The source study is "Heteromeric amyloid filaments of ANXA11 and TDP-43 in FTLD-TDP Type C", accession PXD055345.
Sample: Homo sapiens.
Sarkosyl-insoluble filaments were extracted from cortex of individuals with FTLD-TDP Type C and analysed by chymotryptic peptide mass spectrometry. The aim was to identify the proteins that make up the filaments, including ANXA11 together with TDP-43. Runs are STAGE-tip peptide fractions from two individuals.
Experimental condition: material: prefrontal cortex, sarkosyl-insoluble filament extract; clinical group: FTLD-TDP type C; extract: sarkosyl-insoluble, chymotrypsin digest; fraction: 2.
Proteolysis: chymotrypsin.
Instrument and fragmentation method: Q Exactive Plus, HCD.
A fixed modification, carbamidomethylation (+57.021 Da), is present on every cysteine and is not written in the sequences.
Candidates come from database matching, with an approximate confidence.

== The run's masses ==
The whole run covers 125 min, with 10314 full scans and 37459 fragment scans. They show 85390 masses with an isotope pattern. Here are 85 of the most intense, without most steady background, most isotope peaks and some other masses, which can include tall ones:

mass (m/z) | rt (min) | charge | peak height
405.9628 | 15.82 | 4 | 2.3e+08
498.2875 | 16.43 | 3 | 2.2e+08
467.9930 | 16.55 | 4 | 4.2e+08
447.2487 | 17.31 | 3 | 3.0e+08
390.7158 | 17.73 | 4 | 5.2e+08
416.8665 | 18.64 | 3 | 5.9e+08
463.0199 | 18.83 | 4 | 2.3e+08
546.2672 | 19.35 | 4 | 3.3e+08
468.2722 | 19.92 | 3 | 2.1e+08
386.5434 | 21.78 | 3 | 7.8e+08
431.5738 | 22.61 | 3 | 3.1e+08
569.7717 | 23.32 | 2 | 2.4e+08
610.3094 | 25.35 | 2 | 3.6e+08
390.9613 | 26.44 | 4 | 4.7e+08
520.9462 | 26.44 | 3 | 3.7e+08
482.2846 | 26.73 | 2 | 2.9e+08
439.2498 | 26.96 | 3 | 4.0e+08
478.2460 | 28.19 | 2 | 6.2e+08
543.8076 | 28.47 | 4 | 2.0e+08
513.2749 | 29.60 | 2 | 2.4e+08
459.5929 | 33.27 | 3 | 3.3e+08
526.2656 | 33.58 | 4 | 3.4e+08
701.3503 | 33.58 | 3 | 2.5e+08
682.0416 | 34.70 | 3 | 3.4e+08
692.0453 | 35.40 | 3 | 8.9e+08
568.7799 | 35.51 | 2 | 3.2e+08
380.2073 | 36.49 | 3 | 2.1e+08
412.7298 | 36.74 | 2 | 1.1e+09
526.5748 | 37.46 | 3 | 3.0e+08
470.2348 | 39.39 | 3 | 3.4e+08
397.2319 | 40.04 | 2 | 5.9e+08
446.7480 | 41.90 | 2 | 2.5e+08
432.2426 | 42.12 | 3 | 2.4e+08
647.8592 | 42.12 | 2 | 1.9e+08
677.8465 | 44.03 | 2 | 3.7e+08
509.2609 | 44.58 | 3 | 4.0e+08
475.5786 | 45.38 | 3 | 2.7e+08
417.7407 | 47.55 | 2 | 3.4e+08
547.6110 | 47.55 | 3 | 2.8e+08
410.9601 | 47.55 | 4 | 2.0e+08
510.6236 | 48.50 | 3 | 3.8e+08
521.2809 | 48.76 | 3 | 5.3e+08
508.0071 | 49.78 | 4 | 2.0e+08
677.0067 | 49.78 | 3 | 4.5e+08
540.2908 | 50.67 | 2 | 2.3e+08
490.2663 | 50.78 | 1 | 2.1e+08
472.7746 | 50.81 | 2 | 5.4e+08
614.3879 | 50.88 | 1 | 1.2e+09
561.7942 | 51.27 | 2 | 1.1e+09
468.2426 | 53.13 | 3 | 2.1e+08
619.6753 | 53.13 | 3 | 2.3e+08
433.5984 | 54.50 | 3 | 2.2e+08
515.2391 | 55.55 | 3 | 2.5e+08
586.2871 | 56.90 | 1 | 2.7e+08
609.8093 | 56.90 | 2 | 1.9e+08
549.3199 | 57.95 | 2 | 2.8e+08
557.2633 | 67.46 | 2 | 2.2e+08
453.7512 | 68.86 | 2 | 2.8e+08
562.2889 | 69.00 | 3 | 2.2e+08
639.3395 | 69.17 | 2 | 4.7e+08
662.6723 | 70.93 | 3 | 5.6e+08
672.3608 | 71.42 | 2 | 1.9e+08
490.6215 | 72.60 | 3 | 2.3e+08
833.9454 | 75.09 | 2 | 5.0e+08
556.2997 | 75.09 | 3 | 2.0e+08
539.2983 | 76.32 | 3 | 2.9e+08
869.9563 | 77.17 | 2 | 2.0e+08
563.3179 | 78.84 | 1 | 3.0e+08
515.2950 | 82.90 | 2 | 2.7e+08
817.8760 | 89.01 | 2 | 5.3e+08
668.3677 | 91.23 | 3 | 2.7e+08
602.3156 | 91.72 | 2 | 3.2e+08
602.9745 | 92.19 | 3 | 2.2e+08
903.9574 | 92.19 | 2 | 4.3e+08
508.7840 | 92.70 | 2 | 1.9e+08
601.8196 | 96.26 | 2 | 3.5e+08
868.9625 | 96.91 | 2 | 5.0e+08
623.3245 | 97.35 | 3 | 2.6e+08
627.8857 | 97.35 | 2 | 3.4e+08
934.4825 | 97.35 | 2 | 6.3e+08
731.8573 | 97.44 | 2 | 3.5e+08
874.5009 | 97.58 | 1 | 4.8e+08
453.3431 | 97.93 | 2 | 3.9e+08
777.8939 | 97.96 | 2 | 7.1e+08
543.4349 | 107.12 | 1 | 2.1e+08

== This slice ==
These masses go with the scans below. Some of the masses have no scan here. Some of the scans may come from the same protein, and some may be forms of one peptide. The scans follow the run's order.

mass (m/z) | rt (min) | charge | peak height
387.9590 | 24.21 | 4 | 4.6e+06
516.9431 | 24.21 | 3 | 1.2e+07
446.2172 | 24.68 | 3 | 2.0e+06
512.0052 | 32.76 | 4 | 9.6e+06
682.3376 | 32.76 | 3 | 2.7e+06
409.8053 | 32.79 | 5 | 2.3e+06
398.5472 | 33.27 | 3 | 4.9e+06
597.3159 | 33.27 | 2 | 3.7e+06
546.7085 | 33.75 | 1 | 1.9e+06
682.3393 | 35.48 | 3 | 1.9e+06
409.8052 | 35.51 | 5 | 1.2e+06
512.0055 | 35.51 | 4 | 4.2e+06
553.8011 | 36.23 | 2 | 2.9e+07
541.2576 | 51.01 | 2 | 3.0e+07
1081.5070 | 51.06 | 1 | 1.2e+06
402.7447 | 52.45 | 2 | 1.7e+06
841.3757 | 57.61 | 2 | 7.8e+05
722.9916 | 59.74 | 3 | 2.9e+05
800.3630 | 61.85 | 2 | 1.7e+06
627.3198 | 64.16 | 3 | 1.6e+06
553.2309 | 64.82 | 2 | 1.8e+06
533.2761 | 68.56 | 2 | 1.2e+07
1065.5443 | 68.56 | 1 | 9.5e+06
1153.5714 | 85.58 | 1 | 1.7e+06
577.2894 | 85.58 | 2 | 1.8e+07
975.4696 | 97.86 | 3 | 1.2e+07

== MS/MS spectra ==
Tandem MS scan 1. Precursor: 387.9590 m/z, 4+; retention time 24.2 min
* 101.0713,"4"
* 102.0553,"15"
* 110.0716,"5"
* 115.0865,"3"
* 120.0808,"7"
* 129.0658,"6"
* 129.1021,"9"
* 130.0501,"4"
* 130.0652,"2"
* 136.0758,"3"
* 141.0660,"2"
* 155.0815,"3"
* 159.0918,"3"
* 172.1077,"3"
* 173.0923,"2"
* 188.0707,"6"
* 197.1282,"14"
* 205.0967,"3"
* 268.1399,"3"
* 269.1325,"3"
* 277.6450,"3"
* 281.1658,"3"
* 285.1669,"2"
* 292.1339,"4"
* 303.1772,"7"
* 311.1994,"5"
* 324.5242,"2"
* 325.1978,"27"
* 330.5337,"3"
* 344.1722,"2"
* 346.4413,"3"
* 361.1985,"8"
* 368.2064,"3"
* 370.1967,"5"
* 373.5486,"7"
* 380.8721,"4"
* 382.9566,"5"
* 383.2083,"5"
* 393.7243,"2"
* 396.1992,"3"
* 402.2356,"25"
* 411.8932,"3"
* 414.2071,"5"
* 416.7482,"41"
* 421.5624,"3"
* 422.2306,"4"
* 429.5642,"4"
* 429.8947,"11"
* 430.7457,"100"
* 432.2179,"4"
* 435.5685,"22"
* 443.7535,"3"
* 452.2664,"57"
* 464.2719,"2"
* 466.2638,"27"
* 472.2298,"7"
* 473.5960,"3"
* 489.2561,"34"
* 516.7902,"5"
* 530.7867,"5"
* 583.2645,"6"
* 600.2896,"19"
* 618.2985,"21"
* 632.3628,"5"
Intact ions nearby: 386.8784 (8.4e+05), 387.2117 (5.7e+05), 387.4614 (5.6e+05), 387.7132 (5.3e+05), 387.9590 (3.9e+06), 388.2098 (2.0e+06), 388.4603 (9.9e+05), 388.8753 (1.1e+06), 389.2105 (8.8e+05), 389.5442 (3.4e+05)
Fragment matches: 205.10 [y1 +W], 361.20 [y2 +R], 489.26 [y3 +Q], 618.30 [y4 +E], 325.20 [b3 +RAP], 402.24 [b8++], 430.75 [b9++ +G], 466.26 [b10++ +A], 530.79 [b11++ +E], 344.17 [y2-NH3], 472.23 [y3-NH3], 600.29 [y4-H2O], 464.27 [b4-NH3], 281.17 [b5-NH3++], 632.36 [b6-NH3], 393.72 [b8-NH3++], 422.23 [b9-NH3++], 129.07 [internal-GA], 155.08 [internal-PG], 285.17 [internal-QR], 396.20 [internal-EQR-H2O], 414.21 [internal-EQR], 101.07 [imm(Q)], 102.06 [imm(E)], 159.09 [imm(W)]
Candidates, best first:
1) RAPRPAPGGAEQRW: confident, 99%
Protein: Endonuclease domain-containing 1 protein (ENDOD1, O94919)

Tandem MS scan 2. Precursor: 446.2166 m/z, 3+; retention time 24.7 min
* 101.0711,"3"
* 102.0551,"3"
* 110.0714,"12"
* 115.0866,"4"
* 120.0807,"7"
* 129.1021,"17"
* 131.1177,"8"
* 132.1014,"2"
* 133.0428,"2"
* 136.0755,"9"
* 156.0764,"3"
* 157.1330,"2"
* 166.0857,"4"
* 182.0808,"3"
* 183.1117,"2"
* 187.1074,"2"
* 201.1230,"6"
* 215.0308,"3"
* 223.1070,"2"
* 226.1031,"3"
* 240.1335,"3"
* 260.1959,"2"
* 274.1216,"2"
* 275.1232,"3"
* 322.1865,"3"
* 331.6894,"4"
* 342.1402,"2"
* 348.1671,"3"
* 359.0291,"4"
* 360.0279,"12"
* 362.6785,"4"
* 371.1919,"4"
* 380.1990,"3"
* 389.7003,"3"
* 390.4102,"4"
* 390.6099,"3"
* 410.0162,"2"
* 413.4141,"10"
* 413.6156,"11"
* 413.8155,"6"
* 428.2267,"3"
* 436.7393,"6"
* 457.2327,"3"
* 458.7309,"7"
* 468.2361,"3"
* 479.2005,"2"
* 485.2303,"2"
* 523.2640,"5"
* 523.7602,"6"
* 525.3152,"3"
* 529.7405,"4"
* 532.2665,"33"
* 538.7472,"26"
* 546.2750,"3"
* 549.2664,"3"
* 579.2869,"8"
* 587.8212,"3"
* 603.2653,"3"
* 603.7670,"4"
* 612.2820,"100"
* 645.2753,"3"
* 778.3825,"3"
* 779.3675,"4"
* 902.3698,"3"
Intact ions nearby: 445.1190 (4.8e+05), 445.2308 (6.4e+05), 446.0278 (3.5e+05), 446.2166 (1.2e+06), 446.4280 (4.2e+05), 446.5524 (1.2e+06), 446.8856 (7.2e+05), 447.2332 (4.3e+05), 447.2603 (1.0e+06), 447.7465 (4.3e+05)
Fragment matches: 166.09 [y1 +F], 322.19 [y2 +R], 579.29 [y5 +GAE], 779.37 [y7 +AE], 468.24 [y8++ +R], 532.27 [y9++ +Q], 612.28 [y10++ +C], 274.12 [b2 +IC], 523.26 [y9-H2O++], 603.77 [y10-NH3++], 101.07 [imm(Q)], 102.06 [imm(E)], 120.08 [imm(F)], 133.04 [imm(C(cam))]
Candidates, best first:
1) ICQRAEGAERF: confident, 99%
Protein: Endonuclease domain-containing 1 protein (ENDOD1, O94919)

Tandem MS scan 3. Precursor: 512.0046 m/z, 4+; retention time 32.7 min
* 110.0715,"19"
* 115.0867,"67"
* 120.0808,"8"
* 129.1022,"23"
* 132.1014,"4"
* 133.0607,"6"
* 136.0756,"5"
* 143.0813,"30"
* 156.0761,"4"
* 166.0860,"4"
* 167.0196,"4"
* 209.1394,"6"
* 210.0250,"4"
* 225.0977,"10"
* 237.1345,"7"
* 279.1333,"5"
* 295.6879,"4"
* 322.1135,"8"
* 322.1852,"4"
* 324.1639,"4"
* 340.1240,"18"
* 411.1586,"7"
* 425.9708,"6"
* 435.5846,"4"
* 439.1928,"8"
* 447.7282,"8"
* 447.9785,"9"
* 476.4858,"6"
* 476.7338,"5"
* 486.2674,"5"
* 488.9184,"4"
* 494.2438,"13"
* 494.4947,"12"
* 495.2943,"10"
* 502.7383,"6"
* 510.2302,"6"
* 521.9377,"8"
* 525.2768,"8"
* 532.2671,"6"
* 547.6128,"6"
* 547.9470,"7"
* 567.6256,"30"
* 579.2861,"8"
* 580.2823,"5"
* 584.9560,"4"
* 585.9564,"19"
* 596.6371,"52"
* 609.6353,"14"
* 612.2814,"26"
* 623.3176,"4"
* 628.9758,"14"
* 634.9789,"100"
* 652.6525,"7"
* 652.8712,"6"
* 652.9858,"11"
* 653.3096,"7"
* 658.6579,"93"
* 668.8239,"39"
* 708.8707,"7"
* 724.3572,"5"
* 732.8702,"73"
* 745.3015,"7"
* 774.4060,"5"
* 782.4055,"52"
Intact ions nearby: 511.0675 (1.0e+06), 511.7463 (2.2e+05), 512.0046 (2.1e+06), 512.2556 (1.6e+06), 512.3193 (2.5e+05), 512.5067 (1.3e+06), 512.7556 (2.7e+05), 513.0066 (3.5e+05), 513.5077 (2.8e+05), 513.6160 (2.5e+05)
Against scan 2, this peptide measures about 708.36 Da heavier. Recurring here: scan 2's y1, y2, y5, y9++ and y10++.
Fragment matches: 166.09 [y1 +F], 322.19 [y2 +R], 579.29 [y5 +GAE], 532.27 [y9++], 612.28 [y10++ +C], 668.82 [y11++ +I], 732.87 [y12++ +K], 488.92 [y12+++], 782.41 [y13++ +V], 521.94 [y13+++], 567.63 [y14+++ +H], 596.64 [y15+++ +S], 447.73 [y15++++], 634.98 [y16+++ +D], 476.49 [y16++++], 658.66 [y17+++ +A], 494.24 [y17++++], 143.08 [b2 +AA], 724.36 [y12-NH3++], 115.09 [a2], 209.14 [internal-HV-CO], 225.10 [internal-SH], 237.13 [internal-HV], 322.11 [internal-DSH-H2O], 324.16 [internal-SHV], 340.12 [internal-DSH], 411.16 [internal-ADSH], 439.19 [internal-DSHV], 110.07 [imm(H)], 120.08 [imm(F)], 447.98 [y15++++ isotope], 476.73 [y16++++ isotope], 494.49 [y17++++ isotope]
Candidates, best first:
1) AADSHVKICQRAEGAERF: confident, 99%
Protein: Endonuclease domain-containing 1 protein (ENDOD1, O94919)

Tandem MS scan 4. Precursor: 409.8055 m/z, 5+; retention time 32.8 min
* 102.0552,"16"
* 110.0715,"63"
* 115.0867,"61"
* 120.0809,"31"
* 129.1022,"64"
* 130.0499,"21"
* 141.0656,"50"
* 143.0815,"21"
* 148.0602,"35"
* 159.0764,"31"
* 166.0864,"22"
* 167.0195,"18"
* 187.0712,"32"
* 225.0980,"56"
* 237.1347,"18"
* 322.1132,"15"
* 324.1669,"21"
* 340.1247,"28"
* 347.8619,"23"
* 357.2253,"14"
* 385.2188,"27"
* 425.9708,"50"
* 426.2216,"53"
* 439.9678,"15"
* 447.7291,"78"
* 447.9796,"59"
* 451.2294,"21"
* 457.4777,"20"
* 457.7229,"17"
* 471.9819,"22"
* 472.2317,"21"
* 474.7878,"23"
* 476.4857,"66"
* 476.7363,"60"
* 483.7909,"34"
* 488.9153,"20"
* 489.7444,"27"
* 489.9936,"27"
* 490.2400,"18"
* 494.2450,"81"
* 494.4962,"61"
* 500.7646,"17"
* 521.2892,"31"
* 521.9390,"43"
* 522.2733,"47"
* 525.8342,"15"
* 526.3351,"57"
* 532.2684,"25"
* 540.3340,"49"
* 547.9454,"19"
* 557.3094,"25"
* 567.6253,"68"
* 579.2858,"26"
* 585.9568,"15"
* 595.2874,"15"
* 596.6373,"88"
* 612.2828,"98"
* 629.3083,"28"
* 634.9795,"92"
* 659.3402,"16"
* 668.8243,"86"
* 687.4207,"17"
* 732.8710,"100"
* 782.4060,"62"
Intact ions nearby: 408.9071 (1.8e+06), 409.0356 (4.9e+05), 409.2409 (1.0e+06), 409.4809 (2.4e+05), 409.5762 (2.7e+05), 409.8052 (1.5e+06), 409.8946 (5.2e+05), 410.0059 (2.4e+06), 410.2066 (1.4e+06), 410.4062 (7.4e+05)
Same neutral mass as scan 3, at another charge and at about the same time. The peaks in common include that scan's y11++, y12++, y12+++, y13++, y13+++, y14+++, y15+++ and y16+++.
Fragment matches: 166.09 [y1 +F], 451.23 [y3 +ER], 579.29 [y5 +GA], 532.27 [y9++], 612.28 [y10++ +C], 668.82 [y11++ +I], 732.87 [y12++ +K], 488.92 [y12+++], 782.41 [y13++ +V], 521.94 [y13+++], 567.63 [y14+++ +H], 596.64 [y15+++ +S], 634.98 [y16+++ +D], 143.08 [b2 +AA], 115.09 [a2], 322.11 [internal-DSH-H2O], 324.17 [internal-SHV], 340.12 [internal-DSH], 102.06 [imm(E)], 110.07 [imm(H)], 120.08 [imm(F)], 522.27 [y13+++ isotope]
Candidates, best first:
1) AADSHVKICQRAEGAERF: confident, 99%
Protein: Endonuclease domain-containing 1 protein (ENDOD1, O94919)

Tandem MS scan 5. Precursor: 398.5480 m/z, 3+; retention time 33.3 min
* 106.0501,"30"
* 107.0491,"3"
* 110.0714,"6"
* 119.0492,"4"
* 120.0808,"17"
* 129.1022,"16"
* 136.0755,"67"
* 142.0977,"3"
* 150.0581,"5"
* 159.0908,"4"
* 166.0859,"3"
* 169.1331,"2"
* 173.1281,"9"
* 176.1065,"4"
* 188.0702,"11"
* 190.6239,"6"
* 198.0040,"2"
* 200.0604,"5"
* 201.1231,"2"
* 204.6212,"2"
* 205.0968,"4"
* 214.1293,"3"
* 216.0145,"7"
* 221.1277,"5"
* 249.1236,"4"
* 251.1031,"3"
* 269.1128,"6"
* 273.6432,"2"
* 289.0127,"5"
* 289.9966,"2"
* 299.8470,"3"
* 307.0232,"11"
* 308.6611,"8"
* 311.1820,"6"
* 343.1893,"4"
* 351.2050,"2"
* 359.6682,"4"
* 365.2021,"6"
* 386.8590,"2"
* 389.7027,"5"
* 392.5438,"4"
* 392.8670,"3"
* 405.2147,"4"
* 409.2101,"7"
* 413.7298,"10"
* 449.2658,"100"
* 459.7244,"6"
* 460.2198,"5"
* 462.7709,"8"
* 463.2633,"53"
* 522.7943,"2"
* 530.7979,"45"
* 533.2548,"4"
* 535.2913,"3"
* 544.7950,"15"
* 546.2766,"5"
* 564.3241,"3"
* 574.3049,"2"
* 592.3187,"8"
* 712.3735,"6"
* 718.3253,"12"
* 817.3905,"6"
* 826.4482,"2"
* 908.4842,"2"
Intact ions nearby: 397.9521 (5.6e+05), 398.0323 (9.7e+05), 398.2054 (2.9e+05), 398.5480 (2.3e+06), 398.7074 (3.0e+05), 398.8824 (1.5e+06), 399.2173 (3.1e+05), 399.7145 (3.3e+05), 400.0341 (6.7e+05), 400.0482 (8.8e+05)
Fragment matches: 106.05 [y1 +S], 269.11 [y2 +Y], 308.66 [b5++], 365.20 [b6++ +I], 826.45 [b7 +P], 413.73 [b7++], 463.26 [b8++ +V], 544.80 [b9++ +Y], 251.10 [y2-H2O], 712.37 [b6-NH3], 405.21 [b7-NH3++], 392.54 [parent-H2O+++], 392.87 [parent-NH3+++], 136.08 [imm(Y)]
Candidates, best first:
1) STRDRIPVYS: confident, 99%
Protein: Endonuclease domain-containing 1 protein (ENDOD1, O94919)

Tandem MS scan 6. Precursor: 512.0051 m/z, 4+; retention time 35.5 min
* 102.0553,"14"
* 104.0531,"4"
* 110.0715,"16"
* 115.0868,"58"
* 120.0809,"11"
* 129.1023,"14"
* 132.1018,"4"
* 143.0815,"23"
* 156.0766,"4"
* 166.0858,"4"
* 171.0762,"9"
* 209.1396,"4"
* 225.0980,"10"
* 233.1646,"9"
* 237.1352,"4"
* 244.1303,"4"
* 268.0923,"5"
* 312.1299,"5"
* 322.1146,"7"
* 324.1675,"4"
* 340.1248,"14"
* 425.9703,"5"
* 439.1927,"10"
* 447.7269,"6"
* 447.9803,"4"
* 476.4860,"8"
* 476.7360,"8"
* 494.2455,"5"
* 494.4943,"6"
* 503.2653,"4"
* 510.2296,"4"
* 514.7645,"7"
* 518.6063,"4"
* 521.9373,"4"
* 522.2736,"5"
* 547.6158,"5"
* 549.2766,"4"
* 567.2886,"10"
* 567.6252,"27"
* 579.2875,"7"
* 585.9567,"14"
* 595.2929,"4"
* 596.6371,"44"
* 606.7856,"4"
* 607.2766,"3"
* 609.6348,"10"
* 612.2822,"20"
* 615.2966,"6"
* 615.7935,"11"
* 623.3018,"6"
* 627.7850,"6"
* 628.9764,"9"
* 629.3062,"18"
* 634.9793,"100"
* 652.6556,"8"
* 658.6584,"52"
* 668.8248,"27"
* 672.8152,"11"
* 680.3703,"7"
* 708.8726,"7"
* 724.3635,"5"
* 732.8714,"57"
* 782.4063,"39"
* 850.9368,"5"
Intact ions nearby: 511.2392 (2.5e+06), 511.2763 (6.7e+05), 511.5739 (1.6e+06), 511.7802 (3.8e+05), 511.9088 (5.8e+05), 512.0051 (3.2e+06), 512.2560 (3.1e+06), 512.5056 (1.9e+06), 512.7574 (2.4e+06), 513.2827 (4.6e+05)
The same neutral mass as scan 4, in a different charge state, but 3 min later. Recurring here: that scan's y10++, y11++, y12++, y13++, y13+++, y14+++, y15+++ and y16+++.
Fragment matches: 166.09 [y1 +F], 579.29 [y5], 612.28 [y10++], 668.82 [y11++ +I], 732.87 [y12++ +K], 782.41 [y13++ +V], 521.94 [y13+++], 850.94 [y14++ +H], 567.63 [y14+++], 596.64 [y15+++ +S], 447.73 [y15++++], 634.98 [y16+++ +D], 476.49 [y16++++], 658.66 [y17+++ +A], 494.25 [y17++++], 143.08 [b2 +AA], 724.36 [y12-NH3++], 115.09 [a2], 209.14 [internal-HV-CO], 225.10 [internal-SH], 237.14 [internal-HV], 322.11 [internal-DSH-H2O], 324.17 [internal-SHV], 340.12 [internal-DSH], 439.19 [internal-DSHV], 102.06 [imm(E)], 110.07 [imm(H)], 120.08 [imm(F)], 447.98 [y15++++ isotope], 476.74 [y16++++ isotope], 494.49 [y17++++ isotope], 522.27 [y13+++ isotope]
Candidates, best first:
1) AADSHVKICQRAEGAERF: confident, 99%
Protein: Endonuclease domain-containing 1 protein (ENDOD1, O94919)

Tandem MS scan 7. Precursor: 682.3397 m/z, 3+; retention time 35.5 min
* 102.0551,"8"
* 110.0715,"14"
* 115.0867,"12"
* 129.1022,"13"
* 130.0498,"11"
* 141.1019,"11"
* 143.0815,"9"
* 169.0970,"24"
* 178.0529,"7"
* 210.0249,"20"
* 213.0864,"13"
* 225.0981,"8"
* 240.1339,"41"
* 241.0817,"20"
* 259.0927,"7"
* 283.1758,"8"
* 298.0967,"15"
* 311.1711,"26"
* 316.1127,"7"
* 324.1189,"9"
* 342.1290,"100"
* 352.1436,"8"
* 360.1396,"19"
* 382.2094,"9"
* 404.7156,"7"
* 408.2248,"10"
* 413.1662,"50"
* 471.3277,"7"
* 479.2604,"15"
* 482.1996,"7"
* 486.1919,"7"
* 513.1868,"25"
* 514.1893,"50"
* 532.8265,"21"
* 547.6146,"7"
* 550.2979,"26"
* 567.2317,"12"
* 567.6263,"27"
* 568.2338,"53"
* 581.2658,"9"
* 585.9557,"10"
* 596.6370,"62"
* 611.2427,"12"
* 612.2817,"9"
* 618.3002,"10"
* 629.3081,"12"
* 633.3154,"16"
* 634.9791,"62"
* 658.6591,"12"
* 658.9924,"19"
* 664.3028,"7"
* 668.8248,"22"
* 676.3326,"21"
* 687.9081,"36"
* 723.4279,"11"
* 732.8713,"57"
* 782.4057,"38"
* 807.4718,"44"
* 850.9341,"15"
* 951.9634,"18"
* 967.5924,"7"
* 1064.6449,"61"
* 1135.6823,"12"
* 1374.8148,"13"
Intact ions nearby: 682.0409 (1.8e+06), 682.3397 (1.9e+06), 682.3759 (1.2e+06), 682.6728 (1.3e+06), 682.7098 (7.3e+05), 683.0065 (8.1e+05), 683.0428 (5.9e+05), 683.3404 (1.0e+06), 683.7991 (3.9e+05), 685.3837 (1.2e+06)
Same neutral mass as scan 6, in a different charge state and at about the same time. Shared peaks include that scan's y10++, y11++, y12++, y13++, y14++, y15+++, y16+++ and y17+++.
Fragment matches: 612.28 [y10++], 668.82 [y11++ +I], 732.87 [y12++ +K], 782.41 [y13++ +V], 850.93 [y14++ +H], 596.64 [y15+++ +S], 951.96 [y16++ +D], 634.98 [y16+++], 658.66 [y17+++ +A], 143.08 [b2 +AA], 482.20 [b5 +DSH], 581.27 [b6 +V], 115.09 [a2], 676.33 [parent-H2O+++], 102.06 [imm(E)], 110.07 [imm(H)], 658.99 [y17+++ isotope]
Candidates, best first:
1) AADSHVKICQRAEGAERF: probable, 90%
Protein: Endonuclease domain-containing 1 protein (ENDOD1, O94919)

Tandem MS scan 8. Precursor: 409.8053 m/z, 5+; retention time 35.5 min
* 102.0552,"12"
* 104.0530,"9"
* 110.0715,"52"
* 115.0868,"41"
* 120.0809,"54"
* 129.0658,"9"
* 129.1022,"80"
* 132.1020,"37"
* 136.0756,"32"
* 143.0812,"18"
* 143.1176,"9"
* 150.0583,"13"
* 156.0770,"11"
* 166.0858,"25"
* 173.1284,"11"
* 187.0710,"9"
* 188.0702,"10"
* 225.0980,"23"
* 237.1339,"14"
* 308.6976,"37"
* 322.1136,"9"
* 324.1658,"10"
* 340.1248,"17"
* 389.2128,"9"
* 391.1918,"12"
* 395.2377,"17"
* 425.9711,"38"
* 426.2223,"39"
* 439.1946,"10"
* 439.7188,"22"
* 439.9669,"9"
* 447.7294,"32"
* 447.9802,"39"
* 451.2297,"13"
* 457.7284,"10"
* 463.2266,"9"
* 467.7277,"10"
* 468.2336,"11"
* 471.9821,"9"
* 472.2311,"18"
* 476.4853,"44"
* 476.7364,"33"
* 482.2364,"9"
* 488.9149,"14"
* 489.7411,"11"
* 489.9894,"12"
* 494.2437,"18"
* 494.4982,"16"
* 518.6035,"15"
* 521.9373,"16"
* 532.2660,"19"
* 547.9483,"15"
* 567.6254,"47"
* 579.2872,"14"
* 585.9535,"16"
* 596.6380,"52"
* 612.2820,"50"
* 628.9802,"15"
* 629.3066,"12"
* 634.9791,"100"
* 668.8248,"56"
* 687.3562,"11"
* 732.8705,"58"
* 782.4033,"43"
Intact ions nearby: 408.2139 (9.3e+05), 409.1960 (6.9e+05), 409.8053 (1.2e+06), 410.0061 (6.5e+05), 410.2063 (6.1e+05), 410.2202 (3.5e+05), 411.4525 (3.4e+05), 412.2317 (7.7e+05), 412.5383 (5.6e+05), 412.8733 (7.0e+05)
Same neutral mass as scan 3, at another charge, but 3 min later. The peaks in common include scan 3's y11++, y12++, y12+++, y13++, y13+++, y14+++, y15+++ and y16+++.
Fragment matches: 166.09 [y1 +F], 451.23 [y3 +ER], 579.29 [y5 +GA], 468.23 [y8++ +RAE], 532.27 [y9++ +Q], 612.28 [y10++ +C], 668.82 [y11++ +I], 732.87 [y12++ +K], 488.91 [y12+++], 782.40 [y13++ +V], 521.94 [y13+++], 567.63 [y14+++ +H], 596.64 [y15+++ +S], 634.98 [y16+++ +D], 143.08 [b2 +AA], 115.09 [a2], 129.07 [internal-GA], 187.07 [internal-AD], 225.10 [internal-SH], 237.13 [internal-HV], 322.11 [internal-DSH-H2O], 324.17 [internal-SHV], 340.12 [internal-DSH], 439.19 [internal-DSHV], 102.06 [imm(E)], 110.07 [imm(H)], 120.08 [imm(F)]
Candidates, best first:
1) AADSHVKICQRAEGAERF: confident, 99%
Protein: Endonuclease domain-containing 1 protein (ENDOD1, O94919)

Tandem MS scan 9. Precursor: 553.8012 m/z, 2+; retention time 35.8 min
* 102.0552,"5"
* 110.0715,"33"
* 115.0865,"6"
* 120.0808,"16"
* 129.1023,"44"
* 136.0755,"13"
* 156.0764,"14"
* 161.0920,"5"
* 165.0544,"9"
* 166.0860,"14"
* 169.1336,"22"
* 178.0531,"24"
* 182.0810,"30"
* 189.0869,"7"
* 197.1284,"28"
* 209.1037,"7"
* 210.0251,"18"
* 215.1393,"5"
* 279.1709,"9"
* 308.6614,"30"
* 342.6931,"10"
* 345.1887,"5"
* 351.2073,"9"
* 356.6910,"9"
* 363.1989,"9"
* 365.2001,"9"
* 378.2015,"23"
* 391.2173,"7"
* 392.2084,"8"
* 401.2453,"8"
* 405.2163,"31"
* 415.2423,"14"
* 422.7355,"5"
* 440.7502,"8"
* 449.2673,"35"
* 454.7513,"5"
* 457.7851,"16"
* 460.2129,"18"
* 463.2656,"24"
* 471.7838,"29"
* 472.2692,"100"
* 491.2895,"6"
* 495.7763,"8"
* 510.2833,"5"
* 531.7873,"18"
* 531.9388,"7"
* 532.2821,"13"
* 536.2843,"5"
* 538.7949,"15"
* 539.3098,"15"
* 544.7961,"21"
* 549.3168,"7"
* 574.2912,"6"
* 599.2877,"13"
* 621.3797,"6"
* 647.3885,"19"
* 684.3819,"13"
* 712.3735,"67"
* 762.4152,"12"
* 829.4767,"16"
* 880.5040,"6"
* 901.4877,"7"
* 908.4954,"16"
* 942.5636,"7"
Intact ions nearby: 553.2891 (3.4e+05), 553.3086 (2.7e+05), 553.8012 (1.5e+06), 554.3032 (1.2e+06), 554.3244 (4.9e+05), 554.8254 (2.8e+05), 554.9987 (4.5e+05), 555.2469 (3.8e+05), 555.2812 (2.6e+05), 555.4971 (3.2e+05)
Relative to scan 5, this peptide measures about 87.03 Da lighter. Recurring here: that scan's b5++, b6++ and b8++. Moved by the same mass: that scan's y2 to 182.08 (y1 here).
Fragment matches: 182.08 [y1 +Y], 378.20 [y3 +PV], 491.29 [y4 +I], 647.39 [y5 +R], 762.42 [y6 +D], 510.28 [y8++ +TR], 189.09 [b2 +ST], 345.19 [b3 +R], 460.21 [b4 +D], 308.66 [b5++ +R], 365.20 [b6++ +I], 463.27 [b8++ +PV], 901.49 [y7-NH3], 599.29 [b5-NH3], 712.37 [b6-NH3], 356.69 [b6-NH3++], 405.22 [b7-NH3++], 908.50 [b8-NH3], 454.75 [b8-NH3++], 161.09 [a2], 544.80 [parent-H2O++], 136.08 [imm(Y)]
Candidates, best first:
1) STRDRIPVY: confident, 99%
Protein: Endonuclease domain-containing 1 protein (ENDOD1, O94919)

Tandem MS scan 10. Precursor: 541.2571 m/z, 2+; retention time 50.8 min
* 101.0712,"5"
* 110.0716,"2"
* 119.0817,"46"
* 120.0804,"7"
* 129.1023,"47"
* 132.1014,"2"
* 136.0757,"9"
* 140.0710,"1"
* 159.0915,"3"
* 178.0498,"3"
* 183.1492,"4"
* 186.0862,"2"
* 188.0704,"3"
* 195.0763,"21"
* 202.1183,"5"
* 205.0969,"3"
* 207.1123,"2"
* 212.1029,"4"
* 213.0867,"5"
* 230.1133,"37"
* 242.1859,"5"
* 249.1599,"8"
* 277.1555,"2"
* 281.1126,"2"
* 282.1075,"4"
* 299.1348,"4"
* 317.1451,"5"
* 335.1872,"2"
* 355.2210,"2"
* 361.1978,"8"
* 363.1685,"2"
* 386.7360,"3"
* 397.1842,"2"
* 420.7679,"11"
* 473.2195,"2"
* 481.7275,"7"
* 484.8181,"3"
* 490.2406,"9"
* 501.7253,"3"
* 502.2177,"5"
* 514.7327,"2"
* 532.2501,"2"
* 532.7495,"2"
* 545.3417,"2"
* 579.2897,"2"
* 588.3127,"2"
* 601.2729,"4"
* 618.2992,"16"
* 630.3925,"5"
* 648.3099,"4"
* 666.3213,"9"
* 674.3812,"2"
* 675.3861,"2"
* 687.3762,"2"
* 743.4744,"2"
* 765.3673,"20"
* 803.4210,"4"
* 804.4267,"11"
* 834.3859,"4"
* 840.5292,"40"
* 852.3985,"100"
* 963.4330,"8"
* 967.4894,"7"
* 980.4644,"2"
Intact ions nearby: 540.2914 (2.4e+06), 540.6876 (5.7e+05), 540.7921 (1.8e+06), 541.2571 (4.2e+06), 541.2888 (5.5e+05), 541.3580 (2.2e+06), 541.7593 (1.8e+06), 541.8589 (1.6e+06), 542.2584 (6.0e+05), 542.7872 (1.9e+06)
Fragment matches: 205.10 [y1 +W], 361.20 [y2 +R], 490.24 [y3 +E], 618.30 [y4 +Q], 765.37 [y5 +F], 852.40 [y6 +S], 980.46 [y7 +Q], 230.11 [b2 +TQ], 317.15 [b3 +S], 601.27 [y4-NH3], 834.39 [y6-H2O], 963.43 [y7-NH3], 481.73 [y7-H2O++], 212.10 [b2-H2O], 213.09 [b2-NH3], 299.13 [b3-H2O], 202.12 [a2], 532.25 [parent-H2O++], 363.17 [internal-QSF], 101.07 [imm(Q)], 120.08 [imm(F)], 159.09 [imm(W)], 532.75 [parent-H2O++ isotope]
Candidates, best first:
1) TQSFQERW: confident, 99%
Protein: Endonuclease domain-containing 1 protein (ENDOD1, O94919)

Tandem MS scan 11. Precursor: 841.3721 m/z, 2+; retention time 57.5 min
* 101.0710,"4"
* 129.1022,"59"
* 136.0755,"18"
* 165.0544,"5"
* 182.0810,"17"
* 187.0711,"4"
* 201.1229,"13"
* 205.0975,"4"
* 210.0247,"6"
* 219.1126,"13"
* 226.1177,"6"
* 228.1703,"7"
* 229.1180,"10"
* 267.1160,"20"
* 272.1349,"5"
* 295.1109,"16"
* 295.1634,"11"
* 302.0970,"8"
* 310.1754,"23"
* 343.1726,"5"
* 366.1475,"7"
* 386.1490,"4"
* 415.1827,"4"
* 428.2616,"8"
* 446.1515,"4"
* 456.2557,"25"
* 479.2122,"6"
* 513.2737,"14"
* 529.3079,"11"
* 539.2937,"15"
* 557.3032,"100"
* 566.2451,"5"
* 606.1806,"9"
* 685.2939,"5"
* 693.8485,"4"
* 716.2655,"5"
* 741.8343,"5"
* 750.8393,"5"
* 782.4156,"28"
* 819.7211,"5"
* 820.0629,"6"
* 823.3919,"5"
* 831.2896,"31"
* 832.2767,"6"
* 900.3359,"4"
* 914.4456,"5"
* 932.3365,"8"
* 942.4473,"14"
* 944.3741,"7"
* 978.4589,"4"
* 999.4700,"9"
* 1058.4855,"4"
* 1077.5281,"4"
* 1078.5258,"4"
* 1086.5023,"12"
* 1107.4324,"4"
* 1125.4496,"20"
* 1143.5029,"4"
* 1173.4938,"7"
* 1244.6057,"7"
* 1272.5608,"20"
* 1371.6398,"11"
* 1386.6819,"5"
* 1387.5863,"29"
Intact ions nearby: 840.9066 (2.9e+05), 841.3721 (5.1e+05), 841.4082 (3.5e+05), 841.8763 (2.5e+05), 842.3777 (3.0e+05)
Fragment matches: 182.08 [y1 +Y], 295.16 [y2 +L], 900.34 [y8], 1125.45 [y10 +PQ], 272.13 [b2 +DR], 343.17 [b3 +A], 456.26 [b4 +L], 557.30 [b5 +T], 782.42 [b7 +PQ], 942.45 [b8 +C], 999.47 [b9 +G], 1086.50 [b10 +S], 1272.56 [b12 +GE], 1387.59 [b13 +D], 750.84 [b14++ +L], 1107.43 [y10-H2O], 539.29 [b5-H2O], 685.29 [b13-H2O++], 741.83 [b14-H2O++], 428.26 [a4], 529.31 [a5], 914.45 [a8], 187.07 [internal-GE], 201.12 [internal-DL-CO], 226.12 [internal-PQ], 229.12 [internal-DL], 302.10 [internal-GED], 386.15 [internal-PQC], 415.18 [internal-GEDL], 101.07 [imm(Q)], 136.08 [imm(Y)]
Candidates, best first:
1) DRALTPQCGSGEDLY: probable, 90%
Protein: Endonuclease domain-containing 1 protein (ENDOD1, O94919)

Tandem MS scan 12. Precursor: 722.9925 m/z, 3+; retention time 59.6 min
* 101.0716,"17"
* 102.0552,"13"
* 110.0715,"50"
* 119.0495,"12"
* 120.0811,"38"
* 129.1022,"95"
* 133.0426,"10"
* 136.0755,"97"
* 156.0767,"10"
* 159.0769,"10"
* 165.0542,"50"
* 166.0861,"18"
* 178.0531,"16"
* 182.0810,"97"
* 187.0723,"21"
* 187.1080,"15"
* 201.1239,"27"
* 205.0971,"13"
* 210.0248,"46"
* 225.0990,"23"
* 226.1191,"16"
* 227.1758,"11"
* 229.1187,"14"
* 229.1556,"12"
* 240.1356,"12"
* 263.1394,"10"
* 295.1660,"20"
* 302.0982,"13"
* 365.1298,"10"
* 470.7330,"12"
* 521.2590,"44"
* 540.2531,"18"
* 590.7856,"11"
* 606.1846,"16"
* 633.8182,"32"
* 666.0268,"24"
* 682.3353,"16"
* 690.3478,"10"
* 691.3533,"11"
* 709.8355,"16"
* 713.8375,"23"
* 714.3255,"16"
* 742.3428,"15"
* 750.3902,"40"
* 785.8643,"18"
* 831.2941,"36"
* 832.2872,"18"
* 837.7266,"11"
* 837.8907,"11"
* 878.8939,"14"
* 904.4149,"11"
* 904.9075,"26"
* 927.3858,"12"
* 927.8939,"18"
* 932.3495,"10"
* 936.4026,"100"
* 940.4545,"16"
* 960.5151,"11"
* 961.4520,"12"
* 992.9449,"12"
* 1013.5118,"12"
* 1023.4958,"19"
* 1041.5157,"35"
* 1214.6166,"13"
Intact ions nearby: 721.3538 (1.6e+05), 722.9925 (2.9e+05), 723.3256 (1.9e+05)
Fragment matches: 182.08 [y1 +Y], 295.17 [y2 +L], 225.10 [b2 +HS], 940.45 [b8], 470.73 [b8++], 1041.52 [b9 +T], 521.26 [b9++], 633.82 [b11++ +PQ], 713.84 [b12++ +C], 742.34 [b13++ +G], 785.86 [b14++ +S], 878.89 [b16++ +GE], 936.40 [b17++ +D], 992.94 [b18++ +L], 1023.50 [b9-H2O], 927.39 [b17-H2O++], 927.89 [b17-NH3++], 159.08 [internal-GE-CO], 187.07 [internal-GE], 201.12 [internal-SL], 226.12 [internal-PQ], 229.12 [internal-DL], 302.10 [internal-GED], 101.07 [imm(Q)], 102.06 [imm(E)], 110.07 [imm(H)], 133.04 [imm(C(cam))], 136.08 [imm(Y)]
Candidates, best first:
1) HSLM(+15.99)DRALTPQCGSGEDLY at M+1: confident, 99%
Protein: Endonuclease domain-containing 1 protein (ENDOD1, O94919)

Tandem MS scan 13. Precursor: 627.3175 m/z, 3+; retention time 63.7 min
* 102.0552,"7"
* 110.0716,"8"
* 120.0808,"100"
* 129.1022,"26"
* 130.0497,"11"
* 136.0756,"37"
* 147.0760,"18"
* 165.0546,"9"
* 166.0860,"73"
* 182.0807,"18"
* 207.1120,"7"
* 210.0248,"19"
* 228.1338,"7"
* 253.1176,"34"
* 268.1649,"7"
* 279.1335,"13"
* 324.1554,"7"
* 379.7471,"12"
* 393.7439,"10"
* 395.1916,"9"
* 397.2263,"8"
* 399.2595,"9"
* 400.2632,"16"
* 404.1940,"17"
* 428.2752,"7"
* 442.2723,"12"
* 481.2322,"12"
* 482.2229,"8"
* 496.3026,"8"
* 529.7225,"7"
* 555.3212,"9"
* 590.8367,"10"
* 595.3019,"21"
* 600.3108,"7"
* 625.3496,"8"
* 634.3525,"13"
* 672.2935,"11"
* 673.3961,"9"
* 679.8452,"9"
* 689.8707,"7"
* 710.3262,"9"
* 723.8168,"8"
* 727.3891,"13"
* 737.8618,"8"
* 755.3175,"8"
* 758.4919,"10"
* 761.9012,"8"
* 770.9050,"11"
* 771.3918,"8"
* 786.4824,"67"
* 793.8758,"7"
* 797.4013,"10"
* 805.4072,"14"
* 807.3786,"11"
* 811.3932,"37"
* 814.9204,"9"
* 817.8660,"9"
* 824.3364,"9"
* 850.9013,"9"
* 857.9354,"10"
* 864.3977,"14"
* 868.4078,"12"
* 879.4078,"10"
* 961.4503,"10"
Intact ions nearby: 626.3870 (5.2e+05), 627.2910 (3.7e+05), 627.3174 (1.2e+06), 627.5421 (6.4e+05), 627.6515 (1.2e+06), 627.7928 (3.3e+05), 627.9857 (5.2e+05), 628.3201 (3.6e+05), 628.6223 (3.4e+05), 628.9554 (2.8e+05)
Fragment matches: 166.09 [y1 +F], 253.12 [y2 +S], 673.40 [b6], 786.48 [b7 +L], 393.74 [b7++], 442.27 [b8++ +P], 555.32 [b10++ +PE], 590.84 [b11++ +A], 634.35 [b12++ +S], 727.39 [b14++ +EG], 770.91 [b15++ +S], 857.94 [b17++ +SS], 625.35 [b12-H2O++], 689.87 [b13-H2O++], 761.90 [b15-H2O++], 805.41 [b16-H2O++], 758.49 [a7], 324.16 [internal-PPE], 395.19 [internal-PPEA], 482.22 [internal-PPEAS], 102.06 [imm(E)], 120.08 [imm(F)]
Candidates, best first:
1) SKRSTLLPPEASEGSSSF: confident, 99%
Protein: Endonuclease domain-containing 1 protein (ENDOD1, O94919)

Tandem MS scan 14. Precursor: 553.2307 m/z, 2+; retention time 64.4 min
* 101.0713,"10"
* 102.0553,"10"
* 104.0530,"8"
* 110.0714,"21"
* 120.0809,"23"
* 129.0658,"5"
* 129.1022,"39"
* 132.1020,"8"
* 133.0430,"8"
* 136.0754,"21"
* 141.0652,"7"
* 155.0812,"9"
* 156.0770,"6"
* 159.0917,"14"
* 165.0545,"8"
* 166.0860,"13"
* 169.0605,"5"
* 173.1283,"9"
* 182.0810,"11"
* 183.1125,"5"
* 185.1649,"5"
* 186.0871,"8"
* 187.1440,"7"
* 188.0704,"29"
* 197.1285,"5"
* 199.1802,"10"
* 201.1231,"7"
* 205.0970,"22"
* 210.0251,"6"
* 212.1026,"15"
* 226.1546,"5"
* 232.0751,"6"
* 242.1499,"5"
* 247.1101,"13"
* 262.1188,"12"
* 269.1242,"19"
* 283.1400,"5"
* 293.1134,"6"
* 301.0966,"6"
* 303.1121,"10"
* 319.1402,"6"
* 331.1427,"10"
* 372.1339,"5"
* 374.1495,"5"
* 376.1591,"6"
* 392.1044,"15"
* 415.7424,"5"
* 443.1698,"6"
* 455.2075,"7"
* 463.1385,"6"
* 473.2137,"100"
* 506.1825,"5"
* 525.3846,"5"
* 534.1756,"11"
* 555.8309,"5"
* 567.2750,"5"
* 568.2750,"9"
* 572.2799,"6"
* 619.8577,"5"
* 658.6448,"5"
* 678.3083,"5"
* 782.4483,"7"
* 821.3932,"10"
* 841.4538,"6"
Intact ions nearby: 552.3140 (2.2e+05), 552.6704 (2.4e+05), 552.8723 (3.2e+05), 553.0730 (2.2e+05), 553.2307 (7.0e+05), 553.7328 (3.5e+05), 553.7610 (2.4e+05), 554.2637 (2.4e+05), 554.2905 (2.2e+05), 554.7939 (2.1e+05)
Fragment matches: 205.10 [y1 +W], 262.12 [y2 +G], 319.14 [y3 +G], 376.16 [y4 +G], 473.21 [y5 +P], 572.28 [y6 +V], 303.11 [b3 +AAC], 463.14 [b4 +C], 534.18 [b5 +A], 506.18 [a5], 212.10 [internal-PGG], 269.12 [internal-PGGG], 331.14 [internal-CAV], 392.10 [internal-ACC], 133.04 [imm(C(cam))], 159.09 [imm(W)]
Candidates, best first:
1) AACCAVPGGGW: confident, 99%
Protein: Endonuclease domain-containing 1 protein (ENDOD1, O94919)

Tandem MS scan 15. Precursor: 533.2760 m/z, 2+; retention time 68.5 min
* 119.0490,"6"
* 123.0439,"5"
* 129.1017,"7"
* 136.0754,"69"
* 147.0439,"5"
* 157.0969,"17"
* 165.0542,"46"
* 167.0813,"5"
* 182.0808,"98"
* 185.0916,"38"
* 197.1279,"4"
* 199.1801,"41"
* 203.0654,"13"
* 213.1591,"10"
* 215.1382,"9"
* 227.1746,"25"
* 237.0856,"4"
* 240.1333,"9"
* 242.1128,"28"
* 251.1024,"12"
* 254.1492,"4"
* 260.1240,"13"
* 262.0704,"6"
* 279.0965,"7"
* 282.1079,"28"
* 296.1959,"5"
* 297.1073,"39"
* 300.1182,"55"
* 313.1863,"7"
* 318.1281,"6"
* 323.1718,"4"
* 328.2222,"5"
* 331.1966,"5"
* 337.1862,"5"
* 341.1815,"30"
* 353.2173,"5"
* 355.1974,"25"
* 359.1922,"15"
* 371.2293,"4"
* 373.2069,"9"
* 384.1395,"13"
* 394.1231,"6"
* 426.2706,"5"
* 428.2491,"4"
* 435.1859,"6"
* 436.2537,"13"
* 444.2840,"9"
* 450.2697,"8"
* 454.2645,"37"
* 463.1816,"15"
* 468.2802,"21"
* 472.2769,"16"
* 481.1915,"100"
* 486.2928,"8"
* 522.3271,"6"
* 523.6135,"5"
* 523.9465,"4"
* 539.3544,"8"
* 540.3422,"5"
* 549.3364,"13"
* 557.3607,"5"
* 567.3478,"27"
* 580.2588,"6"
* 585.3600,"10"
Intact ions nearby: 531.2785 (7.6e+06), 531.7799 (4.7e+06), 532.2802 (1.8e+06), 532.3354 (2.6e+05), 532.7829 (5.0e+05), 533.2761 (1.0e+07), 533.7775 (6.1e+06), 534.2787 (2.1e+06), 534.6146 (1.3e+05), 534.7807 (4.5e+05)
Fragment matches: 182.08 [y1 +Y], 297.11 [y2 +D], 384.14 [y3 +S], 481.19 [y4 +P], 580.26 [y5 +V], 227.17 [b2 +IL], 328.22 [b3 +T], 486.29 [b5 +GT], 585.36 [b6 +V], 279.10 [y2-H2O], 463.18 [y4-H2O], 468.28 [b5-H2O], 567.35 [b6-H2O], 199.18 [a2], 557.36 [a6], 157.10 [internal-PS-CO], 167.08 [internal-PS-H2O], 185.09 [internal-PS], 197.13 [internal-VP], 203.07 [internal-SD], 215.14 [internal-LT], 242.11 [internal-TGT-H2O], 260.12 [internal-TGT], 282.11 [internal-PSD-H2O], 300.12 [internal-PSD], 355.20 [internal-GTVP], 359.19 [internal-TGTV], 373.21 [internal-LTGT], 136.08 [imm(Y)]
Candidates, best first:
1) ILTGTVPSDY: confident, 99%
Protein: Endonuclease domain-containing 1 protein (ENDOD1, O94919)

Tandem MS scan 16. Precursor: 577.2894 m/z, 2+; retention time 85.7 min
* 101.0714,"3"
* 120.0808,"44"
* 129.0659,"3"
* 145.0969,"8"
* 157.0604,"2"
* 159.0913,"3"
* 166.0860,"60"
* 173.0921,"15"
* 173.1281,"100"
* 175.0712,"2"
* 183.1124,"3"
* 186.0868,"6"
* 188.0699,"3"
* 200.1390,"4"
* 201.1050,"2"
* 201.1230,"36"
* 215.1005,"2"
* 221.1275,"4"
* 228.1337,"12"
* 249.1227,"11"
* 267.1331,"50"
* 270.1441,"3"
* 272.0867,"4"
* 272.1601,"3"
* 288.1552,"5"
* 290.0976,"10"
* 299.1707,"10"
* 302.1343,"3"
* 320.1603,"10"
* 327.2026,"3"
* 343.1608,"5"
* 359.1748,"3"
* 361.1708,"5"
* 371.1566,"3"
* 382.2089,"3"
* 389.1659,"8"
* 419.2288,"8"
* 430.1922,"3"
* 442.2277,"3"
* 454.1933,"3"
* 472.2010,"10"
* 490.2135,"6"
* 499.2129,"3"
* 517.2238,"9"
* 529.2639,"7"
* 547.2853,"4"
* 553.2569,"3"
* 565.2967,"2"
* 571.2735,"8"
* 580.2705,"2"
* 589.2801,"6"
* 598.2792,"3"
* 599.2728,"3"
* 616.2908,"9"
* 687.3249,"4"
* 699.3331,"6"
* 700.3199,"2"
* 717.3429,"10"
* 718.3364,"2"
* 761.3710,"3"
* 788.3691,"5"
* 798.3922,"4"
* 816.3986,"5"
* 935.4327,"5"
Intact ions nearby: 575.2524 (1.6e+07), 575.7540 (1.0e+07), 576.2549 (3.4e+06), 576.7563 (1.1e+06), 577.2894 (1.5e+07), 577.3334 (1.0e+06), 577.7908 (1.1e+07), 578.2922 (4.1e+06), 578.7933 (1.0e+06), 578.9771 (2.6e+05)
Fragment matches: 166.09 [y1 +F], 267.13 [y2 +T], 565.30 [y5 +QVA], 201.12 [b2 +SL], 288.16 [b3 +S], 490.21 [b5 +SD], 589.28 [b6 +V], 717.34 [b7 +Q], 249.12 [y2-H2O], 320.16 [y3-H2O], 419.23 [y4-H2O], 547.29 [y5-H2O], 183.11 [b2-H2O], 270.14 [b3-H2O], 472.20 [b5-H2O], 571.27 [b6-H2O], 699.33 [b7-H2O], 700.32 [b7-NH3], 798.39 [b8-H2O], 173.13 [a2], 145.10 [internal-AT-CO], 157.06 [internal-SS-H2O], 173.09 [internal-AT], 175.07 [internal-SS], 200.14 [internal-VQ-CO], 215.10 [internal-DV], 228.13 [internal-VQ], 272.09 [internal-SSD-H2O], 272.16 [internal-VAT], 290.10 [internal-SSD], 299.17 [internal-QVA], 302.13 [internal-SDV], 327.20 [internal-VQV], 343.16 [internal-DVQ], 389.17 [internal-SSDV], 430.19 [internal-SDVQ], 442.23 [internal-DVQV], 101.07 [imm(Q)], 120.08 [imm(F)]
Candidates, best first:
1) SLSSDVQVATF: confident, 99%
Protein: Endonuclease domain-containing 1 protein (ENDOD1, O94919)

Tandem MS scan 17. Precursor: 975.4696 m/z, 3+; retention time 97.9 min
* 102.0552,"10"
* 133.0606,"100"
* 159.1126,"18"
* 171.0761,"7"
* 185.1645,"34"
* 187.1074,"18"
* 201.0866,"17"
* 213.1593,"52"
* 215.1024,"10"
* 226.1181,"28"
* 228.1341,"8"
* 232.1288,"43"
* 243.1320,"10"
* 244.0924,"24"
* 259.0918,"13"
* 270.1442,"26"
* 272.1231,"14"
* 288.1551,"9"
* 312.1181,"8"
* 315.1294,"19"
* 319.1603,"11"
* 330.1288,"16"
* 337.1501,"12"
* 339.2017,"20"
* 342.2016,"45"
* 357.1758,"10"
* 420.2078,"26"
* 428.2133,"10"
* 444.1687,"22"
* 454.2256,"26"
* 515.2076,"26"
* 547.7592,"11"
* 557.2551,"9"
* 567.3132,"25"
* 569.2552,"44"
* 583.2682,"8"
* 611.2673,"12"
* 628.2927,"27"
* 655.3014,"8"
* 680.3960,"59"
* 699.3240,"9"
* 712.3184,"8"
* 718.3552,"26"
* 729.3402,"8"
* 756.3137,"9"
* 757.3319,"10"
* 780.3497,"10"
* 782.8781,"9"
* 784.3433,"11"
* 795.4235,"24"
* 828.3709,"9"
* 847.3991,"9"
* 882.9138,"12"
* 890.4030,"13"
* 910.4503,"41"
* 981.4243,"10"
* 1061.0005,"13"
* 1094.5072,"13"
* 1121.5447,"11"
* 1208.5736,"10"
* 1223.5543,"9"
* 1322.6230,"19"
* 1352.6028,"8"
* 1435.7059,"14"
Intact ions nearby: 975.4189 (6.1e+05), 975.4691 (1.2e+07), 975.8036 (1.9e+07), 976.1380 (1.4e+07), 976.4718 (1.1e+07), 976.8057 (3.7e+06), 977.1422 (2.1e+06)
Fragment matches: 133.06 [y1 +N], 232.13 [y2 +V], 319.16 [y3 +S], 420.21 [y4 +T], 213.16 [b2 +LV], 342.20 [b3 +E], 567.31 [b5 +PQ], 680.40 [b6 +I], 795.42 [b7 +D], 910.45 [b8 +D], 1121.54 [b10 +PN], 1208.57 [b11 +S], 1322.62 [b12 +N], 1435.71 [b13 +L], 215.10 [y2-NH3], 185.16 [a2], 159.11 [internal-SV-CO], 187.11 [internal-SV], 201.09 [internal-EA], 226.12 [internal-PQ], 228.13 [internal-NL], 243.13 [internal-LE], 244.09 [internal-NE], 259.09 [internal-EE], 270.14 [internal-TSV-H2O], 272.12 [internal-AEA], 288.16 [internal-TSV], 312.12 [internal-EEA-H2O], 315.13 [internal-NEA], 330.13 [internal-EEA], 339.20 [internal-PQI], 357.18 [internal-QID], 428.21 [internal-EAIN], 444.17 [internal-NEAE], 454.23 [internal-VEPQ], 569.26 [internal-PQIDD], 655.30 [internal-PNSNLE], 102.06 [imm(E)]
Candidates, best first:
1) LVEPQIDDPNSNLEEAINEAEAITSVN: confident, 99%
Protein: Endonuclease domain-containing 1 protein (ENDOD1, O94919)

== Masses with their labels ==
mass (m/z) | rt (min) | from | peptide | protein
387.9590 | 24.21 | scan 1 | RAPRPAPGGAEQRW | ENDOD1
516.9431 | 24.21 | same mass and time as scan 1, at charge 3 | RAPRPAPGGAEQRW | ENDOD1
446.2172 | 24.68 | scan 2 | ICQRAEGAERF | ENDOD1
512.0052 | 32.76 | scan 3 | AADSHVKICQRAEGAERF | ENDOD1
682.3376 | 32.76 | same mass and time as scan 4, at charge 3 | AADSHVKICQRAEGAERF | ENDOD1
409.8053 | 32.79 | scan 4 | AADSHVKICQRAEGAERF | ENDOD1
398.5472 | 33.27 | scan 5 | STRDRIPVYS | ENDOD1
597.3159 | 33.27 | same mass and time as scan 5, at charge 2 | STRDRIPVYS | ENDOD1
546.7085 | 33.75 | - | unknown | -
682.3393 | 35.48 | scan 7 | AADSHVKICQRAEGAERF | ENDOD1
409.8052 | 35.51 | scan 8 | AADSHVKICQRAEGAERF | ENDOD1
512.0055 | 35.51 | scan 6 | AADSHVKICQRAEGAERF | ENDOD1
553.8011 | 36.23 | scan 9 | STRDRIPVY | ENDOD1
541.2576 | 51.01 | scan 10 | TQSFQERW | ENDOD1
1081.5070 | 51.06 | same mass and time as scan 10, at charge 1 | TQSFQERW | ENDOD1
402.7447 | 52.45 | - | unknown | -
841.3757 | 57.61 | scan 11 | DRALTPQCGSGEDLY | ENDOD1
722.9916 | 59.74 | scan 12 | HSLM(+15.99)DRALTPQCGSGEDLY at M+1 | ENDOD1
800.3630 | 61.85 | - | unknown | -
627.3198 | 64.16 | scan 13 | SKRSTLLPPEASEGSSSF | ENDOD1
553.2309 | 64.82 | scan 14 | AACCAVPGGGW | ENDOD1
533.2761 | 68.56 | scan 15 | ILTGTVPSDY | ENDOD1
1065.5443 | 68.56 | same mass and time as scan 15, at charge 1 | ILTGTVPSDY | ENDOD1
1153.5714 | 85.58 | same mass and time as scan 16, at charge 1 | SLSSDVQVATF | ENDOD1
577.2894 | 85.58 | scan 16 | SLSSDVQVATF | ENDOD1
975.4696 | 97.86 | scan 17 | LVEPQIDDPNSNLEEAINEAEAITSVN | ENDOD1

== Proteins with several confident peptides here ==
- Scans 1, 2, 3, 4, 5, 6, 7, 8, 9, 10, 11, 12, 13, 14, 15, 16 and 17: 13 peptides of Endonuclease domain-containing 1 protein (ENDOD1, O94919). These scans cover residues 48-65, 70-79, 82-122, 148-158, 167-174, 179-207, 222-232 and 310-327 of its 500 residues.